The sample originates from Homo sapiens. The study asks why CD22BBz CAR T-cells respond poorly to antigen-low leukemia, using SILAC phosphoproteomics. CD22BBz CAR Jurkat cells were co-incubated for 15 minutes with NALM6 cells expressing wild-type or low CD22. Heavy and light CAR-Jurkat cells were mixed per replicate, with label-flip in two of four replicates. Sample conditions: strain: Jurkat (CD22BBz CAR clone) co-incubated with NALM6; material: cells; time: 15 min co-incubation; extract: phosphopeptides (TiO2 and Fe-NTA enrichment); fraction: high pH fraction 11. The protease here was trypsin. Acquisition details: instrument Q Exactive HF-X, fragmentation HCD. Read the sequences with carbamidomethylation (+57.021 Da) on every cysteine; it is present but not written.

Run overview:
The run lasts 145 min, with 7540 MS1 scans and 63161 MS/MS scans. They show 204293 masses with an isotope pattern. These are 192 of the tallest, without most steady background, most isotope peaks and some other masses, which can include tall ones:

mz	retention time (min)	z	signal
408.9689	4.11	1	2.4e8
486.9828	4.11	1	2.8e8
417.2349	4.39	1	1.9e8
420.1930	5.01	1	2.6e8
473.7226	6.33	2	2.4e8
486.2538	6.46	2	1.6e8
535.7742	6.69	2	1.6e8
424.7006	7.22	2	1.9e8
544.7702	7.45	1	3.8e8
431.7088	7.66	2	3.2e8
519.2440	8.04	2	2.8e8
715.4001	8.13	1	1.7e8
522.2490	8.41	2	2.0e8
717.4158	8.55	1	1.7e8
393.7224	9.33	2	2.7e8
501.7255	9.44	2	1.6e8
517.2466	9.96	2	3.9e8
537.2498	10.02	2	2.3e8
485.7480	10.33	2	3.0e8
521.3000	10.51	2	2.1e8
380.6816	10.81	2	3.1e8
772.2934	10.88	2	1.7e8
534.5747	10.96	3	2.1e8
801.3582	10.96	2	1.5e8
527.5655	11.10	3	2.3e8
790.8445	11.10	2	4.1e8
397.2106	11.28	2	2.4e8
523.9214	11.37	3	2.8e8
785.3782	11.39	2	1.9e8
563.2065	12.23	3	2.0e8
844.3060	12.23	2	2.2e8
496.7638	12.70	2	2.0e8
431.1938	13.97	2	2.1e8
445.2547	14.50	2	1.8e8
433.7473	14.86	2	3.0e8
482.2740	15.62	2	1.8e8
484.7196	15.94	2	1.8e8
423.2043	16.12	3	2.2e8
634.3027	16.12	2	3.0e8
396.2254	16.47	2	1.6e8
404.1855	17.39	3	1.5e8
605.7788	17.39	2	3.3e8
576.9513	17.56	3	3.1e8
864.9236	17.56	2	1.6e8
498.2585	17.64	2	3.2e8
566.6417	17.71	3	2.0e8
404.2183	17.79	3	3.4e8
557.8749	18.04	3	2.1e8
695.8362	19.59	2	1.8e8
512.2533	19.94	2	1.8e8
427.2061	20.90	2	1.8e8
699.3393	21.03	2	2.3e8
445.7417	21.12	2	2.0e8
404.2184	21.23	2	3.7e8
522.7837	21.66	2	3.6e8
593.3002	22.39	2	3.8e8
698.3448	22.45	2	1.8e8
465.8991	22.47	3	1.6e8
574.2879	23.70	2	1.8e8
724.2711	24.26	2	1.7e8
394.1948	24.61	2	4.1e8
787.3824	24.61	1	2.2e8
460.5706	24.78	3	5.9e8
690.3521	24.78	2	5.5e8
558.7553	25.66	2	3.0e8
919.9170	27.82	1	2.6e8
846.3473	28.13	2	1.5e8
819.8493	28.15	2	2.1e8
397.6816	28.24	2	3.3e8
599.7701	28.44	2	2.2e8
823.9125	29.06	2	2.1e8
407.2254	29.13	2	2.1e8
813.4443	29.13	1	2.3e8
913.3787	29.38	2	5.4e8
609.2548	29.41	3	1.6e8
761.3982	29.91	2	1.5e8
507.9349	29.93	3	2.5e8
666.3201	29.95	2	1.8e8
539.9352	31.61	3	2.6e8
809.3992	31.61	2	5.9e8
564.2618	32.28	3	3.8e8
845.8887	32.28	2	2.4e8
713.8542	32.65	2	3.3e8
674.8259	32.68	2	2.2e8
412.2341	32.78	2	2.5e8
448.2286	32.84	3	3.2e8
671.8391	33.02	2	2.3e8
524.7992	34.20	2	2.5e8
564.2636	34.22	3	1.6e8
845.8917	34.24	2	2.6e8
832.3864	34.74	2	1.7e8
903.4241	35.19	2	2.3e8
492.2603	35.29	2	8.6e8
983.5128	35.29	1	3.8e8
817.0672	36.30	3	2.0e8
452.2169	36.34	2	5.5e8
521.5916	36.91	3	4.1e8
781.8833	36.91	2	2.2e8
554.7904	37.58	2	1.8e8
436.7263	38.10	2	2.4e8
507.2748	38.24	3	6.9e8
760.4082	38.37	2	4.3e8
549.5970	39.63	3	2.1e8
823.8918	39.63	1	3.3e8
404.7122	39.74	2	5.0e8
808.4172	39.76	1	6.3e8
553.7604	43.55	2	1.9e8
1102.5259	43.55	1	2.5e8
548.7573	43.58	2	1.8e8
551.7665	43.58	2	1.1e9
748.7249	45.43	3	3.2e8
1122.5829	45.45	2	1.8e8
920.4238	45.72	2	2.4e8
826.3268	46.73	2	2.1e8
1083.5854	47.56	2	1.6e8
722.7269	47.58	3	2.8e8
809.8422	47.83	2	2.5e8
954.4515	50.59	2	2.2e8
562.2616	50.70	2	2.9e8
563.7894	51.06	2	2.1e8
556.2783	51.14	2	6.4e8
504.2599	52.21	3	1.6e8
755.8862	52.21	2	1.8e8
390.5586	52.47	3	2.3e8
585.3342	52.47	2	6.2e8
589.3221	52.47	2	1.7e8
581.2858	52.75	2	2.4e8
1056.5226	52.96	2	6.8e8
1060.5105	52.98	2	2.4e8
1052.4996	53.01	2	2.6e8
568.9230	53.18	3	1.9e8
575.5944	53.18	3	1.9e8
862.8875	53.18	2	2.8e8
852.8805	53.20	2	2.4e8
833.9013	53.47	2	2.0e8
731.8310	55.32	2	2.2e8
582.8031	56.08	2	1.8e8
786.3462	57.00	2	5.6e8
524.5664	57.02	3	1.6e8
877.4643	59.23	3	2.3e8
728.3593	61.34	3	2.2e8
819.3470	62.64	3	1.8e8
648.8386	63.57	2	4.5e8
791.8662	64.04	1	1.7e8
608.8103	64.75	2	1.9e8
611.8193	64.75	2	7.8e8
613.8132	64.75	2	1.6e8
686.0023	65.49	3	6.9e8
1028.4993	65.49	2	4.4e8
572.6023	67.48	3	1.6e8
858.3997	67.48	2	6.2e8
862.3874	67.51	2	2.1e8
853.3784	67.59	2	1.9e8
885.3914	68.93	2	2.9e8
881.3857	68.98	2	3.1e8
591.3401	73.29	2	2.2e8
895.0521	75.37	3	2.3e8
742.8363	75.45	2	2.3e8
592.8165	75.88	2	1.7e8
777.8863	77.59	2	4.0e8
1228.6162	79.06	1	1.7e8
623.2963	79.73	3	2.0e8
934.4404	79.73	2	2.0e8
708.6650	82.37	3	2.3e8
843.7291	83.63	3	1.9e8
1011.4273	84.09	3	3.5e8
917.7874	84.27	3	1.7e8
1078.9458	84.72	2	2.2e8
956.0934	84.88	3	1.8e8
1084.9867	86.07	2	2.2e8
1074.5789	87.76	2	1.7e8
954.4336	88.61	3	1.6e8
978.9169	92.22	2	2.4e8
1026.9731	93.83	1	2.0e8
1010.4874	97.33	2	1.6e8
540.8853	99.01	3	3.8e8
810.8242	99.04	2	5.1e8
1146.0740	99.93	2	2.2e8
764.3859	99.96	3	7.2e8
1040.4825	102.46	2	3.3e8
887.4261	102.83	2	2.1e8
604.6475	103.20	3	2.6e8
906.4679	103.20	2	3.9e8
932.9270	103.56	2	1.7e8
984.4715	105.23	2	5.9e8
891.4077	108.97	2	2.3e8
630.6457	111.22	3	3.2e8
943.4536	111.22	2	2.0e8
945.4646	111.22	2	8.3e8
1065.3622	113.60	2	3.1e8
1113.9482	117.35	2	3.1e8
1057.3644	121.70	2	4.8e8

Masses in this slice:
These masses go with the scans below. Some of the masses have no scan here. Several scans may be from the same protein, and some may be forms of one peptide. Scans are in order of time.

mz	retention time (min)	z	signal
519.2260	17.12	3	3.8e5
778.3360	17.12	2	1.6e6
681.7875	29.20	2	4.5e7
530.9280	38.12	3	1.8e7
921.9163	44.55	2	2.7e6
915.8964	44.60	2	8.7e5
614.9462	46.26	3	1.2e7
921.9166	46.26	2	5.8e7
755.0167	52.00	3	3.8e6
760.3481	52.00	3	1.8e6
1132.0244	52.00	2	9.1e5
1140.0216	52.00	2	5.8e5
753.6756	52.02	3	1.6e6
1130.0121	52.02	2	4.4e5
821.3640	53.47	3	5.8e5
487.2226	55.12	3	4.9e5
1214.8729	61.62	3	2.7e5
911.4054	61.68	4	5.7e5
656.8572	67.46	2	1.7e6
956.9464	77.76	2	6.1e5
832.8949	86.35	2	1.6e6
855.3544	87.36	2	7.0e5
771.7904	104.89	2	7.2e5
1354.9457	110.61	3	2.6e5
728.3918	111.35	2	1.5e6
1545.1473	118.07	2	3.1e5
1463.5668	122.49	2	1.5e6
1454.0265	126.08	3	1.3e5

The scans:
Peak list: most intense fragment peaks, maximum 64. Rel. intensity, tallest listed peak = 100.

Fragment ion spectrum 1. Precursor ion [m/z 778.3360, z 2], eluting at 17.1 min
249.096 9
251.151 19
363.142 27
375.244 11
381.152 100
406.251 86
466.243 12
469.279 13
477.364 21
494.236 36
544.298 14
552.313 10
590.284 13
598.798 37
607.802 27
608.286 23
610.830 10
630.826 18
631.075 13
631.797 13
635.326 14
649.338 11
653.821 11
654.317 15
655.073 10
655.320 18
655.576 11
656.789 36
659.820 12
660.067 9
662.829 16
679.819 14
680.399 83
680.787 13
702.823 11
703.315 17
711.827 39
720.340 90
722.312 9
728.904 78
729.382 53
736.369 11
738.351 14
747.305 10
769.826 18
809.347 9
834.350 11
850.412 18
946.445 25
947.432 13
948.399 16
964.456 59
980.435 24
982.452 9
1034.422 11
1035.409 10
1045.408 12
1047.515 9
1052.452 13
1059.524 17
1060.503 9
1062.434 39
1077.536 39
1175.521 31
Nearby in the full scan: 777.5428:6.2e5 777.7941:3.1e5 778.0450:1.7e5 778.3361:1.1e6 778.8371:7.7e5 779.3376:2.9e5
Peak identities: y3 +PQR(+6.02) = 406.251, y6 +SSS(+79.97) = 747.305, y7 +S = 834.350, y8 +N = 948.399, y9 +N = 1062.434, y10 +L = 1175.521, y11++ +H = 656.789, b3 +DQH = 381.152, b4 +L = 494.236, b5 +N = 608.286, b6 +N = 722.312, b7 +S = 809.347, y6-H3PO4 = 649.338, y7-H3PO4 = 736.369, y8-H3PO4 = 850.412, y9-H3PO4 = 964.456, y9-NH3 = 1045.408, y10-H3PO4 = 1077.536, y11-H3PO4++ = 607.802, y12-H2O++ = 711.827, b3-H2O = 363.142, b10-H3PO4 = 1052.452, a4 = 466.243, precursor-NH3++ = 769.826, internal HL = 251.151
Interpretation: DQHLNNSSSS(+79.97)PQR(+6.02)
Confidence: good, 85%
Close rivals: DQHLNNSSS(+79.97)SPQR(+6.02) (speculative, 10%); DQHLNNSS(+79.97)SSPQR(+6.02) (speculative, 5%)

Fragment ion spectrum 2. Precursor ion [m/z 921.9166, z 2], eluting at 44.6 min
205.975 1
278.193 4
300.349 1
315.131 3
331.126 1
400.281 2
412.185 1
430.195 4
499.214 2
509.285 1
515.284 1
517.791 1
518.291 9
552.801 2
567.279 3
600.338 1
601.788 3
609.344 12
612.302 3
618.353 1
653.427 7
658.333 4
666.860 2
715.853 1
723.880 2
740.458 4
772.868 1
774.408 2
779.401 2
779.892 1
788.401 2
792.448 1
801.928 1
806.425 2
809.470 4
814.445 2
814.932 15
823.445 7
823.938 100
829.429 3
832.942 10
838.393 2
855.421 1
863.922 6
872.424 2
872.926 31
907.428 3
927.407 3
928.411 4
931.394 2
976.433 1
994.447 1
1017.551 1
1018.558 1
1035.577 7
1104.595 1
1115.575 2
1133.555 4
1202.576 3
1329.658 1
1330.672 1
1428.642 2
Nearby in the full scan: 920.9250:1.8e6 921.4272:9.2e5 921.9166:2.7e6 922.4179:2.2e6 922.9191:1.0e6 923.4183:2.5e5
Peak identities: y3 +GR(+6.02)R(+6.02) = 400.281, y6 +PGV = 653.427, y7 +S = 740.458, y10 +PES(+79.97) = 1133.555, y10++ = 567.279, b4 = 430.195, y10-H3PO4 = 1035.577, y10-H3PO4++ = 518.291, y11-H3PO4 = 1202.576, y11-H3PO4++ = 601.788, y12-H3PO4++ = 658.333, y13-H3PO4++ = 715.853, y14-H3PO4++ = 772.868, b4-H2O = 412.185, b6-H3PO4 = 612.302, b8-H3PO4 = 838.393, precursor-H3PO4++ = 872.926, internal TND = 331.126
Interpretation: VTNDIS(+79.97)PES(+79.97)SPGVGR(+6.02)R(+6.02)
Confidence: fair, 75%
Close rivals: VTNDIS(+79.97)PESS(+79.97)PGVGR(+6.02)R(+6.02) (speculative, 25%)

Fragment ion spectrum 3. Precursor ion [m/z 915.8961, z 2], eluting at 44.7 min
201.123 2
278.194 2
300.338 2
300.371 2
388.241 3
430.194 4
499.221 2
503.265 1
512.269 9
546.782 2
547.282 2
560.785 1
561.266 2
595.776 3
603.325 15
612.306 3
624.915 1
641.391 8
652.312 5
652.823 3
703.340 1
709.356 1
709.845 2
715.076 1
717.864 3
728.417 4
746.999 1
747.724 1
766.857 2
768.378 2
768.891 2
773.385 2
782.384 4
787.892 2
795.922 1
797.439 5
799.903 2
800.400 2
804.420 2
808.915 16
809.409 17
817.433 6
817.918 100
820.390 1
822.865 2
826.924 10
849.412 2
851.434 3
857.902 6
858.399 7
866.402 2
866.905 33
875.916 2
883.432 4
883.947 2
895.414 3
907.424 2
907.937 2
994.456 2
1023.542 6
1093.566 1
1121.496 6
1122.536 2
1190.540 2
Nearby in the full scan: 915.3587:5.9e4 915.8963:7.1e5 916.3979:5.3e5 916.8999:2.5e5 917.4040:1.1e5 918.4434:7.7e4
Peak identities: y3 +GRR = 388.241, y6 +PGV = 641.391, y7 +S = 728.417, y8 +S(+79.97) = 895.414, y10 +PE = 1121.496, y10++ = 561.266, b2 +VT = 201.123, b4 +ND = 430.194, y8-H3PO4 = 797.439, y10-H3PO4 = 1023.542, y10-H3PO4++ = 512.269, y11-H3PO4 = 1190.540, y11-H3PO4++ = 595.776, y12-H3PO4++ = 652.312, y14-H3PO4++ = 766.857, b6-H3PO4 = 612.306, b7-H3PO4 = 709.356, precursor-H3PO4++ = 866.905
Interpretation: VTNDIS(+79.97)PES(+79.97)SPGVGRR
Confidence: fair, 70%
Close rivals: VTNDIS(+79.97)PESS(+79.97)PGVGRR (speculative, 30%)

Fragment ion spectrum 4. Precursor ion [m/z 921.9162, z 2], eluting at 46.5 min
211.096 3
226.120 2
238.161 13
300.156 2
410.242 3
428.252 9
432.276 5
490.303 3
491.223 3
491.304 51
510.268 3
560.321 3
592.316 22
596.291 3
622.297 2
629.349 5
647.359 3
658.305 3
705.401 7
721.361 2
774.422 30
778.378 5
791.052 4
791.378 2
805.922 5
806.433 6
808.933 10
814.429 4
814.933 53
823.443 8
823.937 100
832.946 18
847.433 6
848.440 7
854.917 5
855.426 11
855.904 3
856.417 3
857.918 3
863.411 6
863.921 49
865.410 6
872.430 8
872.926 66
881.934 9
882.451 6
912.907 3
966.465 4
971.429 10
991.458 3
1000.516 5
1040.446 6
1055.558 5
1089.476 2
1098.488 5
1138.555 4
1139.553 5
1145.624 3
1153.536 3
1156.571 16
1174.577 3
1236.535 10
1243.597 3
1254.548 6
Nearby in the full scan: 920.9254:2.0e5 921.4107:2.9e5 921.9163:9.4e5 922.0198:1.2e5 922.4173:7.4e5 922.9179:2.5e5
Peak identities: y2 +GR(+6.02) = 238.161, y5 +PGV = 491.304, y6 +S(+79.97) = 658.305, y9 +PES = 971.429, b5 = 592.316, b6 +I = 705.401, b9 +S(+79.97)PE = 1098.488, y6-H3PO4 = 560.321, y7-H3PO4 = 647.359, y10-H3PO4 = 1040.446, y11-H3PO4 = 1153.536, b7-H3PO4 = 774.422, b9-H3PO4 = 1000.516, b11-H3PO4 = 1254.548, precursor-H3PO4++ = 872.926, precursor-H2O++ = 912.907
Interpretation: R(+6.02)VTNDIS(+79.97)PESS(+79.97)PGVGR(+6.02)
Confidence: good, 90%
Close rivals: -

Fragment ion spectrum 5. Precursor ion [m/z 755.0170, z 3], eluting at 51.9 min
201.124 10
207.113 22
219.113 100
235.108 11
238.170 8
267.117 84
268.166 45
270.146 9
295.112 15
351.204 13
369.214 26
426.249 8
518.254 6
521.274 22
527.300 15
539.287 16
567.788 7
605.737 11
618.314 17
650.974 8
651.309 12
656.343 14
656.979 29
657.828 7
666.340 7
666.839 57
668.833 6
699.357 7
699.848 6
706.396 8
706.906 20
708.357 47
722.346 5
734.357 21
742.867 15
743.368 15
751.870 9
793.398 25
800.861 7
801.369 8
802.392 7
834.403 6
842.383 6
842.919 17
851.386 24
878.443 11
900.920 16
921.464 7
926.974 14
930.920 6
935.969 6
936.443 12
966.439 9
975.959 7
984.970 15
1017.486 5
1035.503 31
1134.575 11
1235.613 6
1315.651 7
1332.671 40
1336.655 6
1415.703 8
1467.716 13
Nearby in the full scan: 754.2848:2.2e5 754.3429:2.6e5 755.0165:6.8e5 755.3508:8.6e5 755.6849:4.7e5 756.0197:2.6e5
Peak identities: y2 +SK(+4.03) = 238.170, y4 +ST = 426.249, y5 +T = 527.300, y6 +E = 656.343, y7 +H = 793.398, y8 +Q = 921.464, y9 +N = 1035.503, y9++ = 518.254, y10 +V = 1134.575, y10++ = 567.788, y11 +T = 1235.613, y11++ = 618.314, y12 +P = 1332.671, y12++ = 666.839, y14++ +ST(+79.97) = 800.861, y15++ +T = 851.386, y16++ +V = 900.920, y17++ +A = 936.443, y18++ +P = 984.970, y18+++ = 656.979, b2 +YM = 295.112, y9-H2O = 1017.486, y12-NH3 = 1315.651, y12-H2O++ = 657.828, y13-H3PO4 = 1415.703, y13-H3PO4++ = 708.357, y14-H3PO4++ = 751.870, y15-H3PO4++ = 802.392, y15-H2O++ = 842.383, y18-H3PO4++ = 935.969, y18-H2O++ = 975.959, a2 = 267.117, precursor-H3PO4+++ = 722.346, internal VT = 201.124, internal PAV = 268.166, internal PAVT = 369.214, y14++ isotope = 801.369
Interpretation: YMPAVTST(+79.97)PTVNQHETSTSK(+4.03)
Confidence: good, 90%
Close rivals: YMPAVTS(+79.97)TPTVNQHETSTSK(+4.03) (speculative, 10%)

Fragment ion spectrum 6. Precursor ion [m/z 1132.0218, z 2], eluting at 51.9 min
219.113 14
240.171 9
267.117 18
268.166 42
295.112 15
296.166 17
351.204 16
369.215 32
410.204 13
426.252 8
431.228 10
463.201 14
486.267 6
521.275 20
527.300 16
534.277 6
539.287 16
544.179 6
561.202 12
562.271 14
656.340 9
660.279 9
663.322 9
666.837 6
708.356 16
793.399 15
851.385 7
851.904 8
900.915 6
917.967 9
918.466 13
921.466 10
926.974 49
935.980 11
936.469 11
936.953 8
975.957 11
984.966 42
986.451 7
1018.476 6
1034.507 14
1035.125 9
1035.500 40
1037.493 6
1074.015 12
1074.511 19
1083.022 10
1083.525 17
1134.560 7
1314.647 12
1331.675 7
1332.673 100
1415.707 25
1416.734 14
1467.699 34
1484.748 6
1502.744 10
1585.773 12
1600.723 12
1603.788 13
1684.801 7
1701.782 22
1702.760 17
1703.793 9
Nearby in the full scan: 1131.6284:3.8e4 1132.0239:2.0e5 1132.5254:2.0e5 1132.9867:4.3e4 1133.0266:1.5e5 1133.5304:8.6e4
Same neutral mass as scan 5, at another charge and at about the same time. Shared peaks include that scan's y8, y9, y10, y12, y12++, y15++, y16++ and y18++.
Peak identities: y4 = 426.252, y5 +T = 527.300, y6 +E = 656.340, y7 +H = 793.399, y8 +Q = 921.466, y9 +N = 1035.500, y10 +V = 1134.560, y12 +PT = 1332.673, y12++ = 666.837, y14 +ST(+79.97) = 1600.723, y15 +T = 1701.782, y15++ = 851.385, y16++ +V = 900.915, y18++ +PA = 984.966, b2 +YM = 295.112, b4 +PA = 463.201, b5 +V = 562.271, b6 +T = 663.322, y9-NH3 = 1018.476, y12-H2O = 1314.647, y13-H3PO4 = 1415.707, y13-H3PO4++ = 708.356, y14-H3PO4 = 1502.744, y15-H3PO4 = 1603.788, y18-H3PO4++ = 935.980, y18-H2O++ = 975.957, a2 = 267.117, a5 = 534.277, precursor-H3PO4++ = 1083.022, internal PAV = 268.166, internal PAVT = 369.215, precursor-H3PO4++ isotope = 1083.525
Interpretation: YMPAVTST(+79.97)PTVNQHETSTSK(+4.03)
Confidence: firm, 98%
Close rivals: -

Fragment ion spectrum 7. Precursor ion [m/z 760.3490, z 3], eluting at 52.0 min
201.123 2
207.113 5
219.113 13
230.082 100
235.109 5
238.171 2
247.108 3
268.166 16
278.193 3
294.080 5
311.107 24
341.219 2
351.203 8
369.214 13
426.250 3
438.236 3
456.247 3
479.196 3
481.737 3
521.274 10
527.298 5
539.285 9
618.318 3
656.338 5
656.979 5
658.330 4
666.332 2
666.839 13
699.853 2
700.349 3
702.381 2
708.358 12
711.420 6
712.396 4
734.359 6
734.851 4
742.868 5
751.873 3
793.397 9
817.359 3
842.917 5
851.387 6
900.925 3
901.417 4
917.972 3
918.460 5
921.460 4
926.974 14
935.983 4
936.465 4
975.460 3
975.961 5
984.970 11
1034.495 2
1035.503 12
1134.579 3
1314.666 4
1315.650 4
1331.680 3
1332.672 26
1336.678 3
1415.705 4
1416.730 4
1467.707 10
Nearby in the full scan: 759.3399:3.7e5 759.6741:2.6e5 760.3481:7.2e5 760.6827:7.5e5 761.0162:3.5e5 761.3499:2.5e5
Relative to scan 5, the neutral mass is about 16.00 Da heavier. Shared peaks include scan 5's y10, y11++, y12, y12++, y15++, y16++, y18++ and y18+++. Shifted by that mass: that scan's b2 to 311.107.
Peak identities: y2 +SK(+4.03) = 238.171, y4 +ST = 426.250, y5 +T = 527.298, y6 +E = 656.338, y7 +H = 793.397, y8 +Q = 921.460, y9 +N = 1035.503, y10 +V = 1134.579, y11++ +T = 618.318, y12 +P = 1332.672, y12++ = 666.839, y15++ +TST(+79.97) = 851.387, y16++ +V = 900.925, y18++ +PA = 984.970, y18+++ = 656.979, b2 +YM(+15.99) = 311.107, b4 +PA = 479.196, y12-H2O = 1314.666, y12-NH3 = 1315.650, y12-NH3++ = 658.330, y13-H3PO4 = 1415.705, y13-H3PO4++ = 708.358, y14-H3PO4++ = 751.873, y18-H3PO4++ = 935.983, y18-H2O++ = 975.961, b2-CH4SO = 247.108, internal PAV = 268.166, internal PAVT = 369.214, internal PAVTS = 456.247
Interpretation: YM(+15.99)PAVTST(+79.97)PTVNQHETSTSK(+4.03)
Confidence: good, 95%
Close rivals: -

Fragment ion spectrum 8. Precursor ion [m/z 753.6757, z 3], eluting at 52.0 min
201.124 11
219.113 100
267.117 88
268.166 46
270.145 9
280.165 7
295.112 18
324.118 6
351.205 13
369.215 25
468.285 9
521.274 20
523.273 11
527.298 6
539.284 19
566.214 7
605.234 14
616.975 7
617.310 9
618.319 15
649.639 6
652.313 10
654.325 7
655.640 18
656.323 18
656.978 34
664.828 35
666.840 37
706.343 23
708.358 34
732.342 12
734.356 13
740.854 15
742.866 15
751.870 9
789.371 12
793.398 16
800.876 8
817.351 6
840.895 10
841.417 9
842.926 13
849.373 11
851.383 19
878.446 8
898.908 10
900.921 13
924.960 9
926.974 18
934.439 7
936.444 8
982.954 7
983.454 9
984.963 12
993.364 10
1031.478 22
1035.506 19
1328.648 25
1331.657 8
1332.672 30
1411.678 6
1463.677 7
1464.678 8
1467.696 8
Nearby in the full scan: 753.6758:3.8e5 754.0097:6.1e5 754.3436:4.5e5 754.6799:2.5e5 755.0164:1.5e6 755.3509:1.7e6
Compared with scan 6, the neutral mass is about 4.02 Da lighter. The peaks in common include that scan's b2. Moved by the same mass: scan 6's y5 to 523.273, y6 to 652.313, y7 to 789.371, y9 to 1031.478, y12 to 1328.648.
Peak identities: y5 = 523.273, y6 +E = 652.313, y7 +H = 789.371, y9 +NQ = 1031.478, y12 +PTV = 1328.648, y12++ = 664.828, y15++ +TST(+79.97) = 849.373, y16++ +V = 898.908, y18++ +PA = 982.954, y18+++ = 655.640, b2 +YM = 295.112, y13-H3PO4 = 1411.678, y13-H3PO4++ = 706.343, b7-H2O = 732.342, a2 = 267.117, internal PAV = 268.166, internal PAVT = 369.215, y18++ isotope = 983.454
Interpretation: YMPAVTST(+79.97)PTVNQHETSTSK
Confidence: good, 90%
Close rivals: -

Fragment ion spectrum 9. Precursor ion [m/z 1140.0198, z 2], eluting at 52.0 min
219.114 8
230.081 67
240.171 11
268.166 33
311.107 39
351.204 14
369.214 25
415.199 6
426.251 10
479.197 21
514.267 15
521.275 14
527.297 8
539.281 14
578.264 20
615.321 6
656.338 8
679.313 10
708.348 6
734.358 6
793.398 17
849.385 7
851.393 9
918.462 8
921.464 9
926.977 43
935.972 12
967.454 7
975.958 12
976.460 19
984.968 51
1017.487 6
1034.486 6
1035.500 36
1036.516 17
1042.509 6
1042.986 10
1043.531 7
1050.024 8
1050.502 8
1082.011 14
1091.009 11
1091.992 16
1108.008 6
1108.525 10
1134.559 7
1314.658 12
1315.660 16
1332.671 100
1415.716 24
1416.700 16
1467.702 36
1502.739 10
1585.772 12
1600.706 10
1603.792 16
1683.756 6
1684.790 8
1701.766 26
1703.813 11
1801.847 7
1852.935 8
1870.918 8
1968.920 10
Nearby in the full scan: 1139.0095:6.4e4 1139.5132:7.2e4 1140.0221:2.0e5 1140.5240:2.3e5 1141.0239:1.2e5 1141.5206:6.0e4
The same neutral mass as scan 7, at another charge and at about the same time. The peaks in common include that scan's y6, y7, y8, y9, y10, y12, y15++ and y18++.
Peak identities: y4 = 426.251, y5 +T = 527.297, y6 +E = 656.338, y7 +H = 793.398, y8 +Q = 921.464, y9 +N = 1035.500, y10 +V = 1134.559, y12 +PT = 1332.671, y14 +ST(+79.97) = 1600.706, y15 +T = 1701.766, y15++ = 851.393, y18 +PAV = 1968.920, y18++ = 984.968, b2 +YM(+15.99) = 311.107, b4 +PA = 479.197, b5 +V = 578.264, b6 +T = 679.313, y9-H2O = 1017.487, y12-H2O = 1314.658, y12-NH3 = 1315.660, y13-H3PO4 = 1415.716, y13-H3PO4++ = 708.348, y14-H3PO4 = 1502.739, y15-H3PO4 = 1603.792, y15-H2O = 1683.756, y18-H3PO4++ = 935.972, y18-H2O++ = 975.958, y18-NH3++ = 976.460, b4-CH4SO = 415.199, b5-CH4SO = 514.267, b8-H3PO4 = 849.385, precursor-CH4SO++ = 1108.008, internal PAV = 268.166, internal PAVT = 369.214
Interpretation: YM(+15.99)PAVTST(+79.97)PTVNQHETSTSK(+4.03)
Confidence: good, 95%
Close rivals: -

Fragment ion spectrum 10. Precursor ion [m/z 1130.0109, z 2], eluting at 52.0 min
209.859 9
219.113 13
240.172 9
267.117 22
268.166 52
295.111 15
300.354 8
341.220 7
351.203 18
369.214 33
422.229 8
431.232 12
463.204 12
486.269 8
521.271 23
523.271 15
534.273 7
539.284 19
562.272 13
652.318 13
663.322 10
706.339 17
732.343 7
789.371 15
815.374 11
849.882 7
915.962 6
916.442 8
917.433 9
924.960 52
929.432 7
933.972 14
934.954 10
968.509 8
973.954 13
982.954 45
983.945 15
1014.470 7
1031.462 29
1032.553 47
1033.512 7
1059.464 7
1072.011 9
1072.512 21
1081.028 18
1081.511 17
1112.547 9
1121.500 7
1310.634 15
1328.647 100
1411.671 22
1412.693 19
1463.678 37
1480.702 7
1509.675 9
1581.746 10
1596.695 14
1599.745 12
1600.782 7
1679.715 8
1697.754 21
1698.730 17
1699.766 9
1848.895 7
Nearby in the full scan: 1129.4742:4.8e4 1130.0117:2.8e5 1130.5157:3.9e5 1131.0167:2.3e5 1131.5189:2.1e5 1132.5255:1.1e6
Same neutral mass as scan 8, in a different charge state and at about the same time. Shared peaks include scan 8's b2, y5, y6, y7, y9, y12 and y18++.
Peak identities: y4 = 422.229, y5 +T = 523.271, y6 +E = 652.318, y7 +H = 789.371, y8 +Q = 917.433, y9 +N = 1031.462, y12 +PTV = 1328.647, y13 +T(+79.97) = 1509.675, y14 +S = 1596.695, y15 +T = 1697.754, y18++ +PAV = 982.954, b2 +YM = 295.111, b4 +PA = 463.204, b5 +V = 562.272, b6 +T = 663.322, y10-H2O = 1112.547, y12-H2O = 1310.634, y13-H3PO4 = 1411.671, y13-H3PO4++ = 706.339, y15-H3PO4 = 1599.745, y15-H2O = 1679.715, y18-H3PO4++ = 933.972, y18-H2O++ = 973.954, b7-H2O = 732.343, a2 = 267.117, a5 = 534.273, precursor-H3PO4++ = 1081.028, precursor-NH3++ = 1121.500, internal PAV = 268.166, internal PAVT = 369.214
Interpretation: YMPAVTST(+79.97)PTVNQHETSTSK
Confidence: firm, 98%
Close rivals: -

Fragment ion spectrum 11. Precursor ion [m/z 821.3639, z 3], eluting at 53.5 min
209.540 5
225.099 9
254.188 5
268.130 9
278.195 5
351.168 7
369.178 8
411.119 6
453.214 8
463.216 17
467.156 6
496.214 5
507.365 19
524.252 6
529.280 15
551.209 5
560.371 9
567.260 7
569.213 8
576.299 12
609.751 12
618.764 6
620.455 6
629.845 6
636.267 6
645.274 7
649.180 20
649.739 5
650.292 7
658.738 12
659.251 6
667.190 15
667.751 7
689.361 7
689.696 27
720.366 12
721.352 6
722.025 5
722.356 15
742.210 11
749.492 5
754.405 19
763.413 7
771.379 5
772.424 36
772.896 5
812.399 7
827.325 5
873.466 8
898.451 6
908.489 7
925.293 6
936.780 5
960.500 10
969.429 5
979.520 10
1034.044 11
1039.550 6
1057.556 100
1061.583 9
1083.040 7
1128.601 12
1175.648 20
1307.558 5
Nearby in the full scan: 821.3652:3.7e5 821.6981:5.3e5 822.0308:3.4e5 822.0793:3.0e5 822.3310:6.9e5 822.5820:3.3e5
Peak identities: y5 = 463.216, y6 +I = 576.299, y8 +PV = 772.424, y9 +T = 873.466, y10 +S = 960.500, y11 +P = 1057.556, y11++ = 529.280, y12 +A = 1128.601, y17++ = 772.896, y20++ +PGP = 898.451, b2 +SH = 225.099, b6 = 667.190, b14++ = 667.751, y8-H2O = 754.405, y11-H2O = 1039.550, y18-H2O++ = 812.399, b6-H3PO4 = 569.213, b6-H2O = 649.180, b14-H3PO4++ = 618.764, b14-H2O++ = 658.738, b15-H3PO4 = 1307.558, internal PGPGGS = 453.214
Interpretation: SHMS(+79.97)GSPGPGGSNTAPSTPVIGGSDK
Confidence: tentative, 55%
Close rivals: SHMSGS(+79.97)PGPGGSNTAPSTPVIGGSDK (speculative, 30%); S(+79.97)HMSGSPGPGGSNTAPSTPVIGGSDK (speculative, 5%)

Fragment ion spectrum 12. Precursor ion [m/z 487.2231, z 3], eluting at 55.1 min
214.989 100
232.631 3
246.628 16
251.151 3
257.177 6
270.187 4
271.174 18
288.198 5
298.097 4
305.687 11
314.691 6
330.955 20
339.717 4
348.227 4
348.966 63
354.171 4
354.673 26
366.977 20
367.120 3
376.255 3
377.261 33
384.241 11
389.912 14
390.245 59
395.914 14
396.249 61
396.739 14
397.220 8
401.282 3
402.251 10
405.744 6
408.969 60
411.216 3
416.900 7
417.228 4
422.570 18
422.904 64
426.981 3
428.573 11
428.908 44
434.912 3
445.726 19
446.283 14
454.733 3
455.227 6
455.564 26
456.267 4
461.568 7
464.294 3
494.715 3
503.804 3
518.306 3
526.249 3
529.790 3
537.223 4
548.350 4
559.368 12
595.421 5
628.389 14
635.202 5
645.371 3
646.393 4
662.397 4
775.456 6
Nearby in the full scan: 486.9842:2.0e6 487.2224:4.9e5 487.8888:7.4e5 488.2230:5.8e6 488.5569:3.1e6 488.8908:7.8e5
Peak identities: y2 +HK(+4.03) = 288.198, y3 +I = 401.282, y4 +F = 548.350, y5 +N = 662.397, b2 +CH = 298.097, b5 +S(+79.97)LG = 635.202, y2-H2O = 270.187, y2-NH3 = 271.174, y5-NH3 = 645.371, b3-H3PO4 = 367.120, b5-H3PO4 = 537.223
Interpretation: CHS(+79.97)LGYNFIHK(+4.03)
Confidence: good, 85%
Close rivals: -

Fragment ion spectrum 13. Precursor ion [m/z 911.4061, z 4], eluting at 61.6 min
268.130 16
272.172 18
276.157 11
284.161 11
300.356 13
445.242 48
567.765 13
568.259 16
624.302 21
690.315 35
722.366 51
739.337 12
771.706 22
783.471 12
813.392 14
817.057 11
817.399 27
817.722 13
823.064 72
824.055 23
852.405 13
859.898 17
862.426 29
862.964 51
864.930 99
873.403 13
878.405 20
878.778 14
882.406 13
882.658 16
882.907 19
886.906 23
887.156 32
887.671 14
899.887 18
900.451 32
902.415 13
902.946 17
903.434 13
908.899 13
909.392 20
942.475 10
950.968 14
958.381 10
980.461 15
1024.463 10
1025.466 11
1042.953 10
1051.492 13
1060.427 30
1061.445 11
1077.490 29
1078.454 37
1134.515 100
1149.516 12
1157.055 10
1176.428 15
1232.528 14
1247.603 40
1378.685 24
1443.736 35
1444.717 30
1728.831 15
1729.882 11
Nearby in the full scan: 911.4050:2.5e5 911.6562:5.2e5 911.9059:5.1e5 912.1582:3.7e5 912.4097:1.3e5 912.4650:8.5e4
Peak identities: y2 +EK = 276.157, y6 = 690.315, y10 = 1077.490, y11 +G = 1134.515, y11++ = 567.765, y12 +I = 1247.603, y12++ = 624.302, y14 +PV = 1443.736, y14++ = 722.366, y17 +PST = 1728.831, y17++ = 864.930, y18++ +A = 900.451, y19++ +T = 950.968, y21++ +SN = 1051.492, y24++ +PGG = 1157.055, y24+++ = 771.706, y26+++ +PG = 823.064, b10 = 1176.428, y19-NH3++ = 942.475, b3-H2O = 284.161, b10-H3PO4 = 1078.454, b12-H3PO4 = 1232.528, b19-H3PO4++ = 908.899, b24-H3PO4++ = 1149.516, precursor-H3PO4++++ = 886.906, precursor-H3PO4++++ isotope = 887.156
Interpretation: TSIKSHMS(+79.97)GS(+79.97)PGPGGSNTAPSTPVIGGSDKPGMEEK
Confidence: speculative, 15%
Close rivals: TS(+79.97)IKSHMSGS(+79.97)PGPGGSNTAPSTPVIGGSDKPGMEEK (speculative, 15%); TSIKS(+79.97)HMSGS(+79.97)PGPGGSNTAPSTPVIGGSDKPGMEEK (speculative, 10%); TS(+79.97)IKSHMS(+79.97)GSPGPGGSNTAPSTPVIGGSDKPGMEEK (speculative, 10%)

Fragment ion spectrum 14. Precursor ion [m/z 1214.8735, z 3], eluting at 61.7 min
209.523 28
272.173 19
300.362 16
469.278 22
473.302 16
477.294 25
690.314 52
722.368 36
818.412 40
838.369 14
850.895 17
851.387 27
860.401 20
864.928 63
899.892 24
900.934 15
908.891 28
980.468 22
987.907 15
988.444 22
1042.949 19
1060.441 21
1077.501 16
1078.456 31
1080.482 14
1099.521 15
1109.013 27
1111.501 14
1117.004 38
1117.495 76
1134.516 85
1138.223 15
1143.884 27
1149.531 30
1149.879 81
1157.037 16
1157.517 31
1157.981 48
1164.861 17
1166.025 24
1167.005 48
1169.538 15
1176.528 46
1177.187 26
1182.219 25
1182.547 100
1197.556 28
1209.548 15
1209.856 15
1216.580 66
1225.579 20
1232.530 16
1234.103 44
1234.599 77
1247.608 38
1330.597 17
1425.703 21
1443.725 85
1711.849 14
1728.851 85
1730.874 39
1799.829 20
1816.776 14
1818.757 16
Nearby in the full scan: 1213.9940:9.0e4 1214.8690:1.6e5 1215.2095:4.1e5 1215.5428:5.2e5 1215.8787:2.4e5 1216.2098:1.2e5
Peak identities: y6 = 690.314, y7 +K = 818.412, y10 +GSD = 1077.501, y11 +G = 1134.516, y12 +I = 1247.608, y14 +PV = 1443.725, y14++ = 722.368, y17 +PST = 1728.851, y17++ = 864.928, y24++ = 1157.037, y26++ +PG = 1234.103, y11-NH3 = 1117.495, y14-H2O = 1425.703, y17-NH3 = 1711.849, y23-H2O++ = 1099.521, y26-NH3++ = 1225.579, b10-H3PO4 = 1078.456, b12-H3PO4 = 1232.530, b19-H3PO4 = 1816.776, b19-H3PO4++ = 908.891, b24-H3PO4++ = 1149.531, b26-H3PO4++ = 1234.599, precursor-H3PO4+++ = 1182.219, precursor-H3PO4+++ isotope = 1182.547
Interpretation: TSIKS(+79.97)HMSGS(+79.97)PGPGGSNTAPSTPVIGGSDKPGMEEK
Confidence: speculative, 20%
Close rivals: TSIKSHMS(+79.97)GS(+79.97)PGPGGSNTAPSTPVIGGSDKPGMEEK (speculative, 15%); TS(+79.97)IKSHMSGS(+79.97)PGPGGSNTAPSTPVIGGSDKPGMEEK (speculative, 10%); T(+79.97)SIKSHMSGS(+79.97)PGPGGSNTAPSTPVIGGSDKPGMEEK (speculative, 10%)

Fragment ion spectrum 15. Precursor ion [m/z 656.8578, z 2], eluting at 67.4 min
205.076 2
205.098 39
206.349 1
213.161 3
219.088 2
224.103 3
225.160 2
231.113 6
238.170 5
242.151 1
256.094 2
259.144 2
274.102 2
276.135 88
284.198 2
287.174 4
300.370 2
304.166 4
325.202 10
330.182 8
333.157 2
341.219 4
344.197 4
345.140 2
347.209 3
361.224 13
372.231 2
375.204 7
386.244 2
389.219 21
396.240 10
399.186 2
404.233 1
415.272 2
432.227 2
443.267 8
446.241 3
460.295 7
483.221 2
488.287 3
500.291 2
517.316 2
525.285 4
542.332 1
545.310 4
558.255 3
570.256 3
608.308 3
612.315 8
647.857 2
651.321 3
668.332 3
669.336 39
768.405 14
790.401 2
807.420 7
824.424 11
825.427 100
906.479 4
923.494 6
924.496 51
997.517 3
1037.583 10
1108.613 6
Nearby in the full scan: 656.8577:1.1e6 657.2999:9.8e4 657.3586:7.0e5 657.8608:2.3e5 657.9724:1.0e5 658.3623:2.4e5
Peak identities: y2 +SK(+4.03) = 238.170, y3 +S = 325.202, y4 +A = 396.240, y5 +E = 525.285, y6 +S = 612.315, y7 +G = 669.336, y8 +V = 768.405, y9 +G = 825.427, y10 +V = 924.496, y11 +L = 1037.583, y12 +A = 1108.613, b2 +GF = 205.098, b3 +A = 276.135, b4 +L = 389.219, b5 +V = 488.287, b6 +G = 545.310, y7-H2O = 651.321, y9-H2O = 807.420, y10-H2O = 906.479, a4 = 361.224, a5 = 460.295, a6 = 517.316, precursor-H2O++ = 647.857, internal LV = 213.161, internal GSE-H2O = 256.094, internal GSE = 274.102, internal ALV = 284.198, internal ALVG = 341.219, internal GSEA = 345.140
Interpretation: GFALVGVGSEASSK(+4.03)
Confidence: firm, 99%
Close rivals: -

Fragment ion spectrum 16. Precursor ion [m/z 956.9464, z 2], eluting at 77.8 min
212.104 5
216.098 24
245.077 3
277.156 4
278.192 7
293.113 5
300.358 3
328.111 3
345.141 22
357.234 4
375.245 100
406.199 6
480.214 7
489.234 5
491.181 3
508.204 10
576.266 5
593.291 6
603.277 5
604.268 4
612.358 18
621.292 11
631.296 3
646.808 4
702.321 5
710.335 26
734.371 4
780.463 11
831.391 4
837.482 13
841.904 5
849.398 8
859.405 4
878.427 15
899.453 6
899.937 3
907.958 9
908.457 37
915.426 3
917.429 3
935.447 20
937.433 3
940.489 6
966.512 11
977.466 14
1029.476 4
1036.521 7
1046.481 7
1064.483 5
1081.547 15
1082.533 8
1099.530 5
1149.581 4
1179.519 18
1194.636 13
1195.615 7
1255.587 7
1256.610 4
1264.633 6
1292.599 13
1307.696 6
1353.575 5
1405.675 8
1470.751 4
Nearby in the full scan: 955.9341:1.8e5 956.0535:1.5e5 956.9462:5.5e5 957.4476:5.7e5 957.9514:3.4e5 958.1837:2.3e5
Peak identities: y2 +PR(+6.02) = 278.192, y3 +P = 375.245, y6 +PGT(+79.97) = 710.335, y8 +PA = 878.427, y9 +G = 935.447, y10 +E = 1064.483, y11 +D = 1179.519, y12 +L = 1292.599, y12++ = 646.808, y13 +L = 1405.675, b2 +SQ = 216.098, b3 +E = 345.141, b4 +Y = 508.204, b5 +L = 621.292, b6 +L = 734.371, b7 +D = 849.398, y3-H2O = 357.234, y6-H3PO4 = 612.358, y9-H3PO4 = 837.482, y9-H2O = 917.429, y10-H3PO4 = 966.512, y10-H2O = 1046.481, y11-H3PO4 = 1081.547, y12-H3PO4 = 1194.636, y13-H3PO4 = 1307.696, y14-H3PO4 = 1470.751, b3-NH3 = 328.111, b4-NH3 = 491.181, b5-H2O = 603.277, b5-NH3 = 604.268, b7-H2O = 831.391, a5 = 593.291, precursor-H3PO4++ = 907.958, internal DE = 245.077, internal YL = 277.156, internal EY = 293.113, internal EYL = 406.199
Interpretation: SQEYLLDEGPAPGT(+79.97)PPR(+6.02)
Confidence: firm, 99%
Close rivals: -

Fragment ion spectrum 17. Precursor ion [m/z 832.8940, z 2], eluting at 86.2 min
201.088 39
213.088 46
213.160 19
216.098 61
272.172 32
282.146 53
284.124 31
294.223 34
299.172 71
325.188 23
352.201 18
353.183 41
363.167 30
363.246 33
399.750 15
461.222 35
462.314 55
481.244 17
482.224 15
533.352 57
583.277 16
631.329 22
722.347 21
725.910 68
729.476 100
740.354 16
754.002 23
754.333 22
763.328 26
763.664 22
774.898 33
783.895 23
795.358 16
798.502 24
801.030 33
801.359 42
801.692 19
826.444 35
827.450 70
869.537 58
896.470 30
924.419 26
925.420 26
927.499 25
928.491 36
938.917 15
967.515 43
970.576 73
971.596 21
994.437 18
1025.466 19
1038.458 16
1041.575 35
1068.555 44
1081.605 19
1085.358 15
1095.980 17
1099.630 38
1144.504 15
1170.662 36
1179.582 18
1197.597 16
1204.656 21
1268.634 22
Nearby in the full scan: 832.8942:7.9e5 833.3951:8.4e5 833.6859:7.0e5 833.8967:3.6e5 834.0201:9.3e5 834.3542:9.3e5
Peak identities: y2 +LR(+6.02) = 294.223, y3 +S(+79.97) = 461.222, y5 +AV = 631.329, y7 +PV = 827.450, y8 +S(+79.97) = 994.437, y13++ = 740.354, b3 +QGL = 299.172, y3-H3PO4 = 363.246, y4-H3PO4 = 462.314, y5-H3PO4 = 533.352, y7-H3PO4 = 729.476, y8-H3PO4 = 896.470, y9-H3PO4 = 967.515, y10-H3PO4 = 1068.555, y11-H3PO4 = 1197.597, y12-H3PO4 = 1268.634, b3-NH3 = 282.146, b4-H2O = 352.201, b4-NH3 = 353.183, b5-H2O = 481.244, b5-NH3 = 482.224, b6-NH3 = 583.277, precursor-H3PO4++ = 783.895, internal AE = 201.088
Interpretation: QGLAETAS(+79.97)PVAVS(+79.97)LR(+6.02)
Confidence: firm, 99%
Close rivals: -

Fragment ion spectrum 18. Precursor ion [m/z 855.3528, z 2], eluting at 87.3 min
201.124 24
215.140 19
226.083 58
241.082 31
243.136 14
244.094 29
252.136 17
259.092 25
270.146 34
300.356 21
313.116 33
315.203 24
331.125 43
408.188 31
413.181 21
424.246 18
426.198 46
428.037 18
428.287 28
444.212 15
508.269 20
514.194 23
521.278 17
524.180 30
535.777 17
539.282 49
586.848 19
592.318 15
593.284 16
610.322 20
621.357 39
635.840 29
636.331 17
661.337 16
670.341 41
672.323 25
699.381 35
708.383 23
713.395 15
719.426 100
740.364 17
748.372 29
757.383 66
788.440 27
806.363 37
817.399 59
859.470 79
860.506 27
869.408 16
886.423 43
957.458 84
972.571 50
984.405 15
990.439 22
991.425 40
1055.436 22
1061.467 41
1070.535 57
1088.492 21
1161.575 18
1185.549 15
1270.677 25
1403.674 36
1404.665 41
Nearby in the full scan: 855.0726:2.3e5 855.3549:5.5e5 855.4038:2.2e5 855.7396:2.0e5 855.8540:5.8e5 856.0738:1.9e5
Peak identities: y3 +S(+79.97)VK = 413.181, y7 = 817.399, y8 +S(+79.97) = 984.405, y9 +A = 1055.436, y3-H3PO4 = 315.203, y4-H3PO4 = 428.287, y7-H3PO4 = 719.426, y8-H3PO4 = 886.423, y9-H3PO4 = 957.458, y10-H3PO4 = 1070.535, y10-H3PO4++ = 535.777, y11-H3PO4++ = 592.318, y12-H3PO4 = 1270.677, y12-H3PO4++ = 635.840, b3-H3PO4 = 244.094, b4-H3PO4 = 331.125, b5-H3PO4 = 444.212, b5-H2O = 524.180, precursor-H3PO4++ = 806.363
Interpretation: SSS(+79.97)SLLAS(+79.97)PGHIS(+79.97)VK
Confidence: speculative, 35%
Close rivals: S(+79.97)SSSLLAS(+79.97)PGHIS(+79.97)VK (speculative, 30%); SS(+79.97)SSLLAS(+79.97)PGHIS(+79.97)VK (speculative, 20%); SSSS(+79.97)LLAS(+79.97)PGHIS(+79.97)VK (speculative, 10%)

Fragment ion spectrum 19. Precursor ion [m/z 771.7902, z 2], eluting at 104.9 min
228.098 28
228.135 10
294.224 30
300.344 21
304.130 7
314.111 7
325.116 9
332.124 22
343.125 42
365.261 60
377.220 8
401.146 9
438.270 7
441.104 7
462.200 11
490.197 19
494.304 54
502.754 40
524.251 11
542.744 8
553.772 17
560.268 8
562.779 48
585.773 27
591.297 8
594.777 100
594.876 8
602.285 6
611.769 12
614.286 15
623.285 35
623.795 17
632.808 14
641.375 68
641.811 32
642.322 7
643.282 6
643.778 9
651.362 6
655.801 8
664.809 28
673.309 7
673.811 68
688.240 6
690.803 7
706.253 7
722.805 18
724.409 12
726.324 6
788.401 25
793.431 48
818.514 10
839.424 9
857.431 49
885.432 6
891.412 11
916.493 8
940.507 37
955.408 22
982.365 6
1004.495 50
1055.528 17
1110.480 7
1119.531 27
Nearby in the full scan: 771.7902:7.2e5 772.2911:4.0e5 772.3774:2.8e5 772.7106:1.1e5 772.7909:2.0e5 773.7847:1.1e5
Peak identities: y2 +LR(+6.02) = 294.224, y3 +A = 365.261, y4 +E = 494.304, y5 +F = 641.375, y7 +S(+79.97)M(+15.99) = 955.408, b4 = 441.104, y6-CH4SO = 724.409, y7-H3PO4 = 857.431, y7-CH4SO = 891.412, y8-H3PO4 = 1004.495, y8-H3PO4++ = 502.754, y9-H3PO4 = 1119.531, y9-H3PO4++ = 560.268, b3-H3PO4 = 228.098, b4-H3PO4 = 343.125, b5-H3PO4 = 490.197, precursor-H3PO4++ = 722.805
Interpretation: TGS(+79.97)DFS(+79.97)M(+15.99)FEALR(+6.02)
Confidence: fair, 65%
Close rivals: T(+79.97)GSDFS(+79.97)M(+15.99)FEALR(+6.02) (speculative, 35%)

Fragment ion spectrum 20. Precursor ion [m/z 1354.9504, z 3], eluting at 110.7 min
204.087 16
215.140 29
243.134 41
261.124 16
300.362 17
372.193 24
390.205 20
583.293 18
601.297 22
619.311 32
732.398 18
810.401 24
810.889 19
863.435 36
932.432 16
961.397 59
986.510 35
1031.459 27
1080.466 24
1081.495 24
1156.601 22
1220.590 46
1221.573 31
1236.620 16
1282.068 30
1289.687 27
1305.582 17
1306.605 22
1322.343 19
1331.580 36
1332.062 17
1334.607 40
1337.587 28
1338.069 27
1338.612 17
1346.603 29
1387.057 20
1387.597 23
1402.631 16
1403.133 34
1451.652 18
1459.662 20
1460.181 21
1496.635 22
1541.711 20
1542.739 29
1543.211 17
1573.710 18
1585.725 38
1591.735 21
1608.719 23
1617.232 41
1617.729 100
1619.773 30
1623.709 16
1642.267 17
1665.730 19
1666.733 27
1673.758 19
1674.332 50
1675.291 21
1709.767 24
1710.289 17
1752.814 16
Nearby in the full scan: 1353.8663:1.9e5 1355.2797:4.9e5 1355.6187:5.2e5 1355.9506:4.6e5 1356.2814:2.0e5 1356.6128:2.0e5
Peak identities: y11 = 1220.590, y15 = 1619.773, y15++ = 810.401, y17++ +ED = 932.432, y19++ +S(+79.97)E = 1080.466, b2 +EL = 243.134, b3 +F = 390.205, b6 +ASA = 619.311, b7 +L = 732.398, y11-CH4SO = 1156.601, y23-H3PO4++ = 1282.068, y25-H3PO4++ = 1402.631, y28-H3PO4++ = 1573.710, y29-H3PO4++ = 1617.232, y30-H3PO4++ = 1673.758, y32-H3PO4++ = 1752.814, b3-H2O = 372.193, b6-H2O = 601.297, b10-NH3 = 1031.459, a2 = 215.140, y25-H3PO4++ isotope = 1403.133, y29-H3PO4++ isotope = 1617.729
Interpretation: ELFASALSNDLLQNCQVS(+79.97)EEDGRGEPAM(+15.99)ESSQIVSR
Confidence: good, 90%
Close rivals: -

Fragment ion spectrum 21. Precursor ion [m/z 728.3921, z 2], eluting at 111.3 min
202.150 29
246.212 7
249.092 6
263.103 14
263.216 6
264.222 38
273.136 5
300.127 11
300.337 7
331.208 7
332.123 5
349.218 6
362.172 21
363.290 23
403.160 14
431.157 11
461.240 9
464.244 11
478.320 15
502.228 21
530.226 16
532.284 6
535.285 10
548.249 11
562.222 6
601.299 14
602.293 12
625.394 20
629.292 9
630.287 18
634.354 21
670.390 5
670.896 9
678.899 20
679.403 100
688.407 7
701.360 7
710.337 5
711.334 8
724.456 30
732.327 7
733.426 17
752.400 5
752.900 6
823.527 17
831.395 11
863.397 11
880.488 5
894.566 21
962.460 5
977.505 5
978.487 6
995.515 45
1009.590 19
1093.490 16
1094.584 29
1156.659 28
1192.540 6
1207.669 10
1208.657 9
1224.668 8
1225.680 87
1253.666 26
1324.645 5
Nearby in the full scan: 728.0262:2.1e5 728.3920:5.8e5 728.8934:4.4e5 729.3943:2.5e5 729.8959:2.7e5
Peak identities: y2 +LK(+4.03) = 264.222, y3 +V = 363.290, y4 +D = 478.320, y5 +F = 625.394, y6 +V = 724.456, y7 +V = 823.527, y8 +A = 894.566, y9 +D = 1009.590, y10 +F = 1156.659, b2 +K(+4.03)S(+79.97) = 300.127, b4 +FD = 562.222, b6 +AV = 732.327, b7 +V = 831.395, b9 +FD = 1093.490, y2-H2O = 246.212, y11-H3PO4 = 1225.680, b2-H3PO4 = 202.150, b3-H3PO4 = 349.218, b4-H3PO4 = 464.244, b5-H3PO4 = 535.285, b6-H3PO4 = 634.354, b7-H3PO4 = 733.426, b8-H3PO4 = 880.488, b9-H3PO4 = 995.515, b10-H3PO4 = 1094.584, b11-H3PO4 = 1207.669, precursor-H3PO4++ = 679.403, internal FD = 263.103, internal VFD = 362.172, internal VVFD = 461.240
Interpretation: K(+4.03)S(+79.97)FDAVVFDVLK(+4.03)
Confidence: firm, 99%
Close rivals: -

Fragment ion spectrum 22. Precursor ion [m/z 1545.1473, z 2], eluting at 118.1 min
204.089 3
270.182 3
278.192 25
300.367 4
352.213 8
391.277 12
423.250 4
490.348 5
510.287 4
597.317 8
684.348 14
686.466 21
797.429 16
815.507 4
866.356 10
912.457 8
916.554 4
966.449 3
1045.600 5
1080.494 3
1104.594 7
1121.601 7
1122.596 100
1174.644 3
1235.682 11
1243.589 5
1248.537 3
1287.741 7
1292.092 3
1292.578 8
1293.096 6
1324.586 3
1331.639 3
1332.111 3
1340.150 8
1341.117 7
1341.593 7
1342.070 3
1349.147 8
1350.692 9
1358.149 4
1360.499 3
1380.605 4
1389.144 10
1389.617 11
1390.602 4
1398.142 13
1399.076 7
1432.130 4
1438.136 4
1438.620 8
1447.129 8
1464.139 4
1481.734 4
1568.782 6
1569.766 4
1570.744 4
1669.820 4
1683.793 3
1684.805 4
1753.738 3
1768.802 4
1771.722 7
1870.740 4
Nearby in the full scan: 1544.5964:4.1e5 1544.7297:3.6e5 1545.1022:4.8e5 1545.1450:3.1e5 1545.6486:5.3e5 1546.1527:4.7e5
Peak identities: y4 = 352.213, y5 +A = 423.250, y6 +S = 510.287, y7 +S = 597.317, y8 +S = 684.348, y9 +L = 797.429, y10 +D = 912.457, y12 +PL = 1122.596, y13 +I = 1235.682, y14 +D = 1350.692, y15 +M = 1481.734, y16 +S = 1568.782, y17 +D = 1683.793, b3 +GIV = 270.182, y12-H2O = 1104.594, y17 isotope = 1684.805
Interpretation: GIVAAS(+79.97)GS(+79.97)ETEDEDSMDIPLDLSSSAGSGK(+4.03)
Confidence: tentative, 45%
Close rivals: GIVAAS(+79.97)GSET(+79.97)EDEDSMDIPLDLSSSAGSGK(+4.03) (speculative, 30%); GIVAASGS(+79.97)ET(+79.97)EDEDSMDIPLDLSSSAGSGK(+4.03) (speculative, 15%)

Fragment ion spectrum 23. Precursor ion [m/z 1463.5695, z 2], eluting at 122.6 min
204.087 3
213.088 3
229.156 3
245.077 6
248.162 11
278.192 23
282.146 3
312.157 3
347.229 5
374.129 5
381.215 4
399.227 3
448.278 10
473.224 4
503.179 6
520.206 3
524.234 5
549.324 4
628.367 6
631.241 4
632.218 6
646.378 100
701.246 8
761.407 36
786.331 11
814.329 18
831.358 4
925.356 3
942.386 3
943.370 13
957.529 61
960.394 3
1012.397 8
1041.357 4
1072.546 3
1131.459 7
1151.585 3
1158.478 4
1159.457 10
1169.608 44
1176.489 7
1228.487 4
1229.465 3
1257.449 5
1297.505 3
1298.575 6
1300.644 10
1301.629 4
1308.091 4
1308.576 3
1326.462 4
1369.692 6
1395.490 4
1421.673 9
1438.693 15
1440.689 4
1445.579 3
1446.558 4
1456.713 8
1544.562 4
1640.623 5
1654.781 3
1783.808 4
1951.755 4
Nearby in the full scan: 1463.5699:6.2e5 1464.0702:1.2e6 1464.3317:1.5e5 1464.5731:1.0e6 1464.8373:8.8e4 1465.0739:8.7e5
Peak identities: y2 +TK = 248.162, y3 +V = 347.229, y4 +T = 448.278, y5 +T = 549.324, y6 +P = 646.378, y7 +D = 761.407, y9 +PV = 957.529, y10 +D = 1072.546, y11 +P = 1169.608, y12 +M = 1300.644, b4 = 520.206, y6-H2O = 628.367, y11-H2O = 1151.585, y14-H3PO4 = 1456.713, b4-NH3 = 503.179, b5-H2O = 631.241, b5-NH3 = 632.218, b7-H3PO4 = 831.358, b8-H3PO4 = 960.394, b8-NH3 = 1041.357, internal PD = 213.088, internal DE = 245.077, internal DPV = 312.157, internal PTTV = 399.227, internal PDPVD = 524.234
Interpretation: QFDEES(+79.97)LES(+79.97)FSS(+79.97)MPDPVDPTTVTK
Confidence: tentative, 60%
Close rivals: QFDEES(+79.97)LES(+79.97)FS(+79.97)SMPDPVDPTTVTK (speculative, 20%)

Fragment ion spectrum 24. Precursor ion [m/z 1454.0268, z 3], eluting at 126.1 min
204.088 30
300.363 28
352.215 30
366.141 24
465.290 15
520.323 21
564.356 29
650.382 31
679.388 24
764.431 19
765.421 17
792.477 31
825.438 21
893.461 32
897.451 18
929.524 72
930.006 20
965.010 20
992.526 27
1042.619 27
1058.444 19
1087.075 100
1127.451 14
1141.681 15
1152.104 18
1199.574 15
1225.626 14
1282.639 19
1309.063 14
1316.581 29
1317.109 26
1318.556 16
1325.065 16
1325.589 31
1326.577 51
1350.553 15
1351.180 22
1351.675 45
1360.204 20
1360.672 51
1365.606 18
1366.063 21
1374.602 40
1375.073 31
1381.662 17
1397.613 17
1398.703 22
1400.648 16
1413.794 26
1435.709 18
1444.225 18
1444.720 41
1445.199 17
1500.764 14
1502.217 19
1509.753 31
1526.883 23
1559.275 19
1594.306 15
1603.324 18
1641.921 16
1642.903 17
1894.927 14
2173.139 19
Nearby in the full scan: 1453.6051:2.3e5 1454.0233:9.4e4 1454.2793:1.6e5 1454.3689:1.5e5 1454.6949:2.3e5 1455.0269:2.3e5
Peak identities: y5 = 564.356, y6 +D = 679.388, y7 +L = 792.477, y8 +H = 929.524, y9 +I = 1042.619, y10 +V = 1141.681, y13 +GNT = 1413.794, y14 +L = 1526.883, y15 +D = 1641.921, y18++ +ATD = 965.010, y20 +PF = 2173.139, y20++ = 1087.075, y27++ = 1502.217, y35++ = 1894.927, b10 = 1058.444, y25-NH3++ = 1360.672, y28-H3PO4++ = 1509.753, y29-H3PO4++ = 1559.275, b11-H2O = 1127.451
Interpretation: ISEQNDADNASVLS(+79.97)VSSNFEPFATDDLGNTVIHLDQALAR(+6.02)
Confidence: speculative, 35%
Close rivals: ISEQNDADNASVLSVS(+79.97)SNFEPFATDDLGNTVIHLDQALAR(+6.02) (speculative, 30%); ISEQNDADNASVLSVSS(+79.97)NFEPFATDDLGNTVIHLDQALAR(+6.02) (speculative, 25%)

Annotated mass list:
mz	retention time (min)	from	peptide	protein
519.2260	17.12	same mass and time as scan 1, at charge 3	DQHLNNSSSS(+79.97)PQR(+6.02) (site uncertain)	PCM1
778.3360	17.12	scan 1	DQHLNNSSSS(+79.97)PQR(+6.02) (site uncertain)	PCM1
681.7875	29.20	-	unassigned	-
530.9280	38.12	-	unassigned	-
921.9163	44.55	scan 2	VTNDIS(+79.97)PES(+79.97)SPGVGR(+6.02)R(+6.02) (site uncertain)	PCM1
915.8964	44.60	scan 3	VTNDIS(+79.97)PES(+79.97)SPGVGRR (site uncertain)	PCM1
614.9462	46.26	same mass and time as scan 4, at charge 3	R(+6.02)VTNDIS(+79.97)PESS(+79.97)PGVGR(+6.02)	PCM1
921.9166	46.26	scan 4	R(+6.02)VTNDIS(+79.97)PESS(+79.97)PGVGR(+6.02)	PCM1
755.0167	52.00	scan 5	YMPAVTST(+79.97)PTVNQHETSTSK(+4.03) (site uncertain)	PCM1
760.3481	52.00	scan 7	YM(+15.99)PAVTST(+79.97)PTVNQHETSTSK(+4.03)	PCM1
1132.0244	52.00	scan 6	YMPAVTST(+79.97)PTVNQHETSTSK(+4.03)	PCM1
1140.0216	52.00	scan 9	YM(+15.99)PAVTST(+79.97)PTVNQHETSTSK(+4.03)	PCM1
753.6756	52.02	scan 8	YMPAVTST(+79.97)PTVNQHETSTSK	PCM1
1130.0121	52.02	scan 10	YMPAVTST(+79.97)PTVNQHETSTSK	PCM1
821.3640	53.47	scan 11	SHMS(+79.97)GSPGPGGSNTAPSTPVIGGSDK (site uncertain)	ESYT2
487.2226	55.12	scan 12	CHS(+79.97)LGYNFIHK(+4.03)	RALGPS2
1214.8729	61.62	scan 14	TSIKS(+79.97)HMSGS(+79.97)PGPGGSNTAPSTPVIGGSDKPGMEEK (only a guess)	ESYT2, if the peptide is right
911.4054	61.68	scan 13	TSIKSHMS(+79.97)GS(+79.97)PGPGGSNTAPSTPVIGGSDKPGMEEK (only a guess)	ESYT2, if the peptide is right
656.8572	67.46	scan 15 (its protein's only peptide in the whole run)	GFALVGVGSEASSK(+4.03)	CPSF6 (rests on one peptide)
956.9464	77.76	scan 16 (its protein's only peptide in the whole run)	SQEYLLDEGPAPGT(+79.97)PPR(+6.02)	CASKIN1 (rests on one peptide)
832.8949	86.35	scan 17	QGLAETAS(+79.97)PVAVS(+79.97)LR(+6.02)	PCM1
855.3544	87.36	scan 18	SSS(+79.97)SLLAS(+79.97)PGHIS(+79.97)VK (site uncertain)	ESYT2
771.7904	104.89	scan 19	TGS(+79.97)DFS(+79.97)M(+15.99)FEALR(+6.02) (site uncertain)	PCM1
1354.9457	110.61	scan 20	ELFASALSNDLLQNCQVS(+79.97)EEDGRGEPAM(+15.99)ESSQIVSR	PCM1
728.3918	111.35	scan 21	K(+4.03)S(+79.97)FDAVVFDVLK(+4.03)	RALGPS2
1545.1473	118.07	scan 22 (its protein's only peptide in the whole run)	GIVAAS(+79.97)GS(+79.97)ETEDEDSMDIPLDLSSSAGSGK(+4.03) (site uncertain)	TGIF1 (rests on one peptide)
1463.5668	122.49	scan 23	QFDEES(+79.97)LES(+79.97)FSS(+79.97)MPDPVDPTTVTK (uncertain)	PCM1, if the peptide is right
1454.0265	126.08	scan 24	ISEQNDADNASVLS(+79.97)VSSNFEPFATDDLGNTVIHLDQALAR(+6.02) (site uncertain)	PCM1

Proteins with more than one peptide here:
- Scans 1, 2, 3, 4, 5, 6, 7, 8, 9, 10, 17, 19, 20 and 24: 8 peptides of Pericentriolar material 1 protein (PCM1, Q15154). These scans cover residues 59-75, 173-208, 422-434, 788-807, 854-868, 1371-1382 and 1484-1523 of its 2024 residues. Scan 23 may belong here too.
- Scans 11 and 18: 2 peptides of Extended synaptotagmin-2 (ESYT2, A0FGR8). These scans cover residues 688-713 and 736-750 of its 921 residues. Scans 13 and 14 may belong here too.
- Scans 12 and 21: 2 peptides of Ras-specific guanine nucleotide-releasing factor RalGPS2 (RALGPS2, Q86X27). These scans cover residues 36-47 and 341-351 of its 583 residues.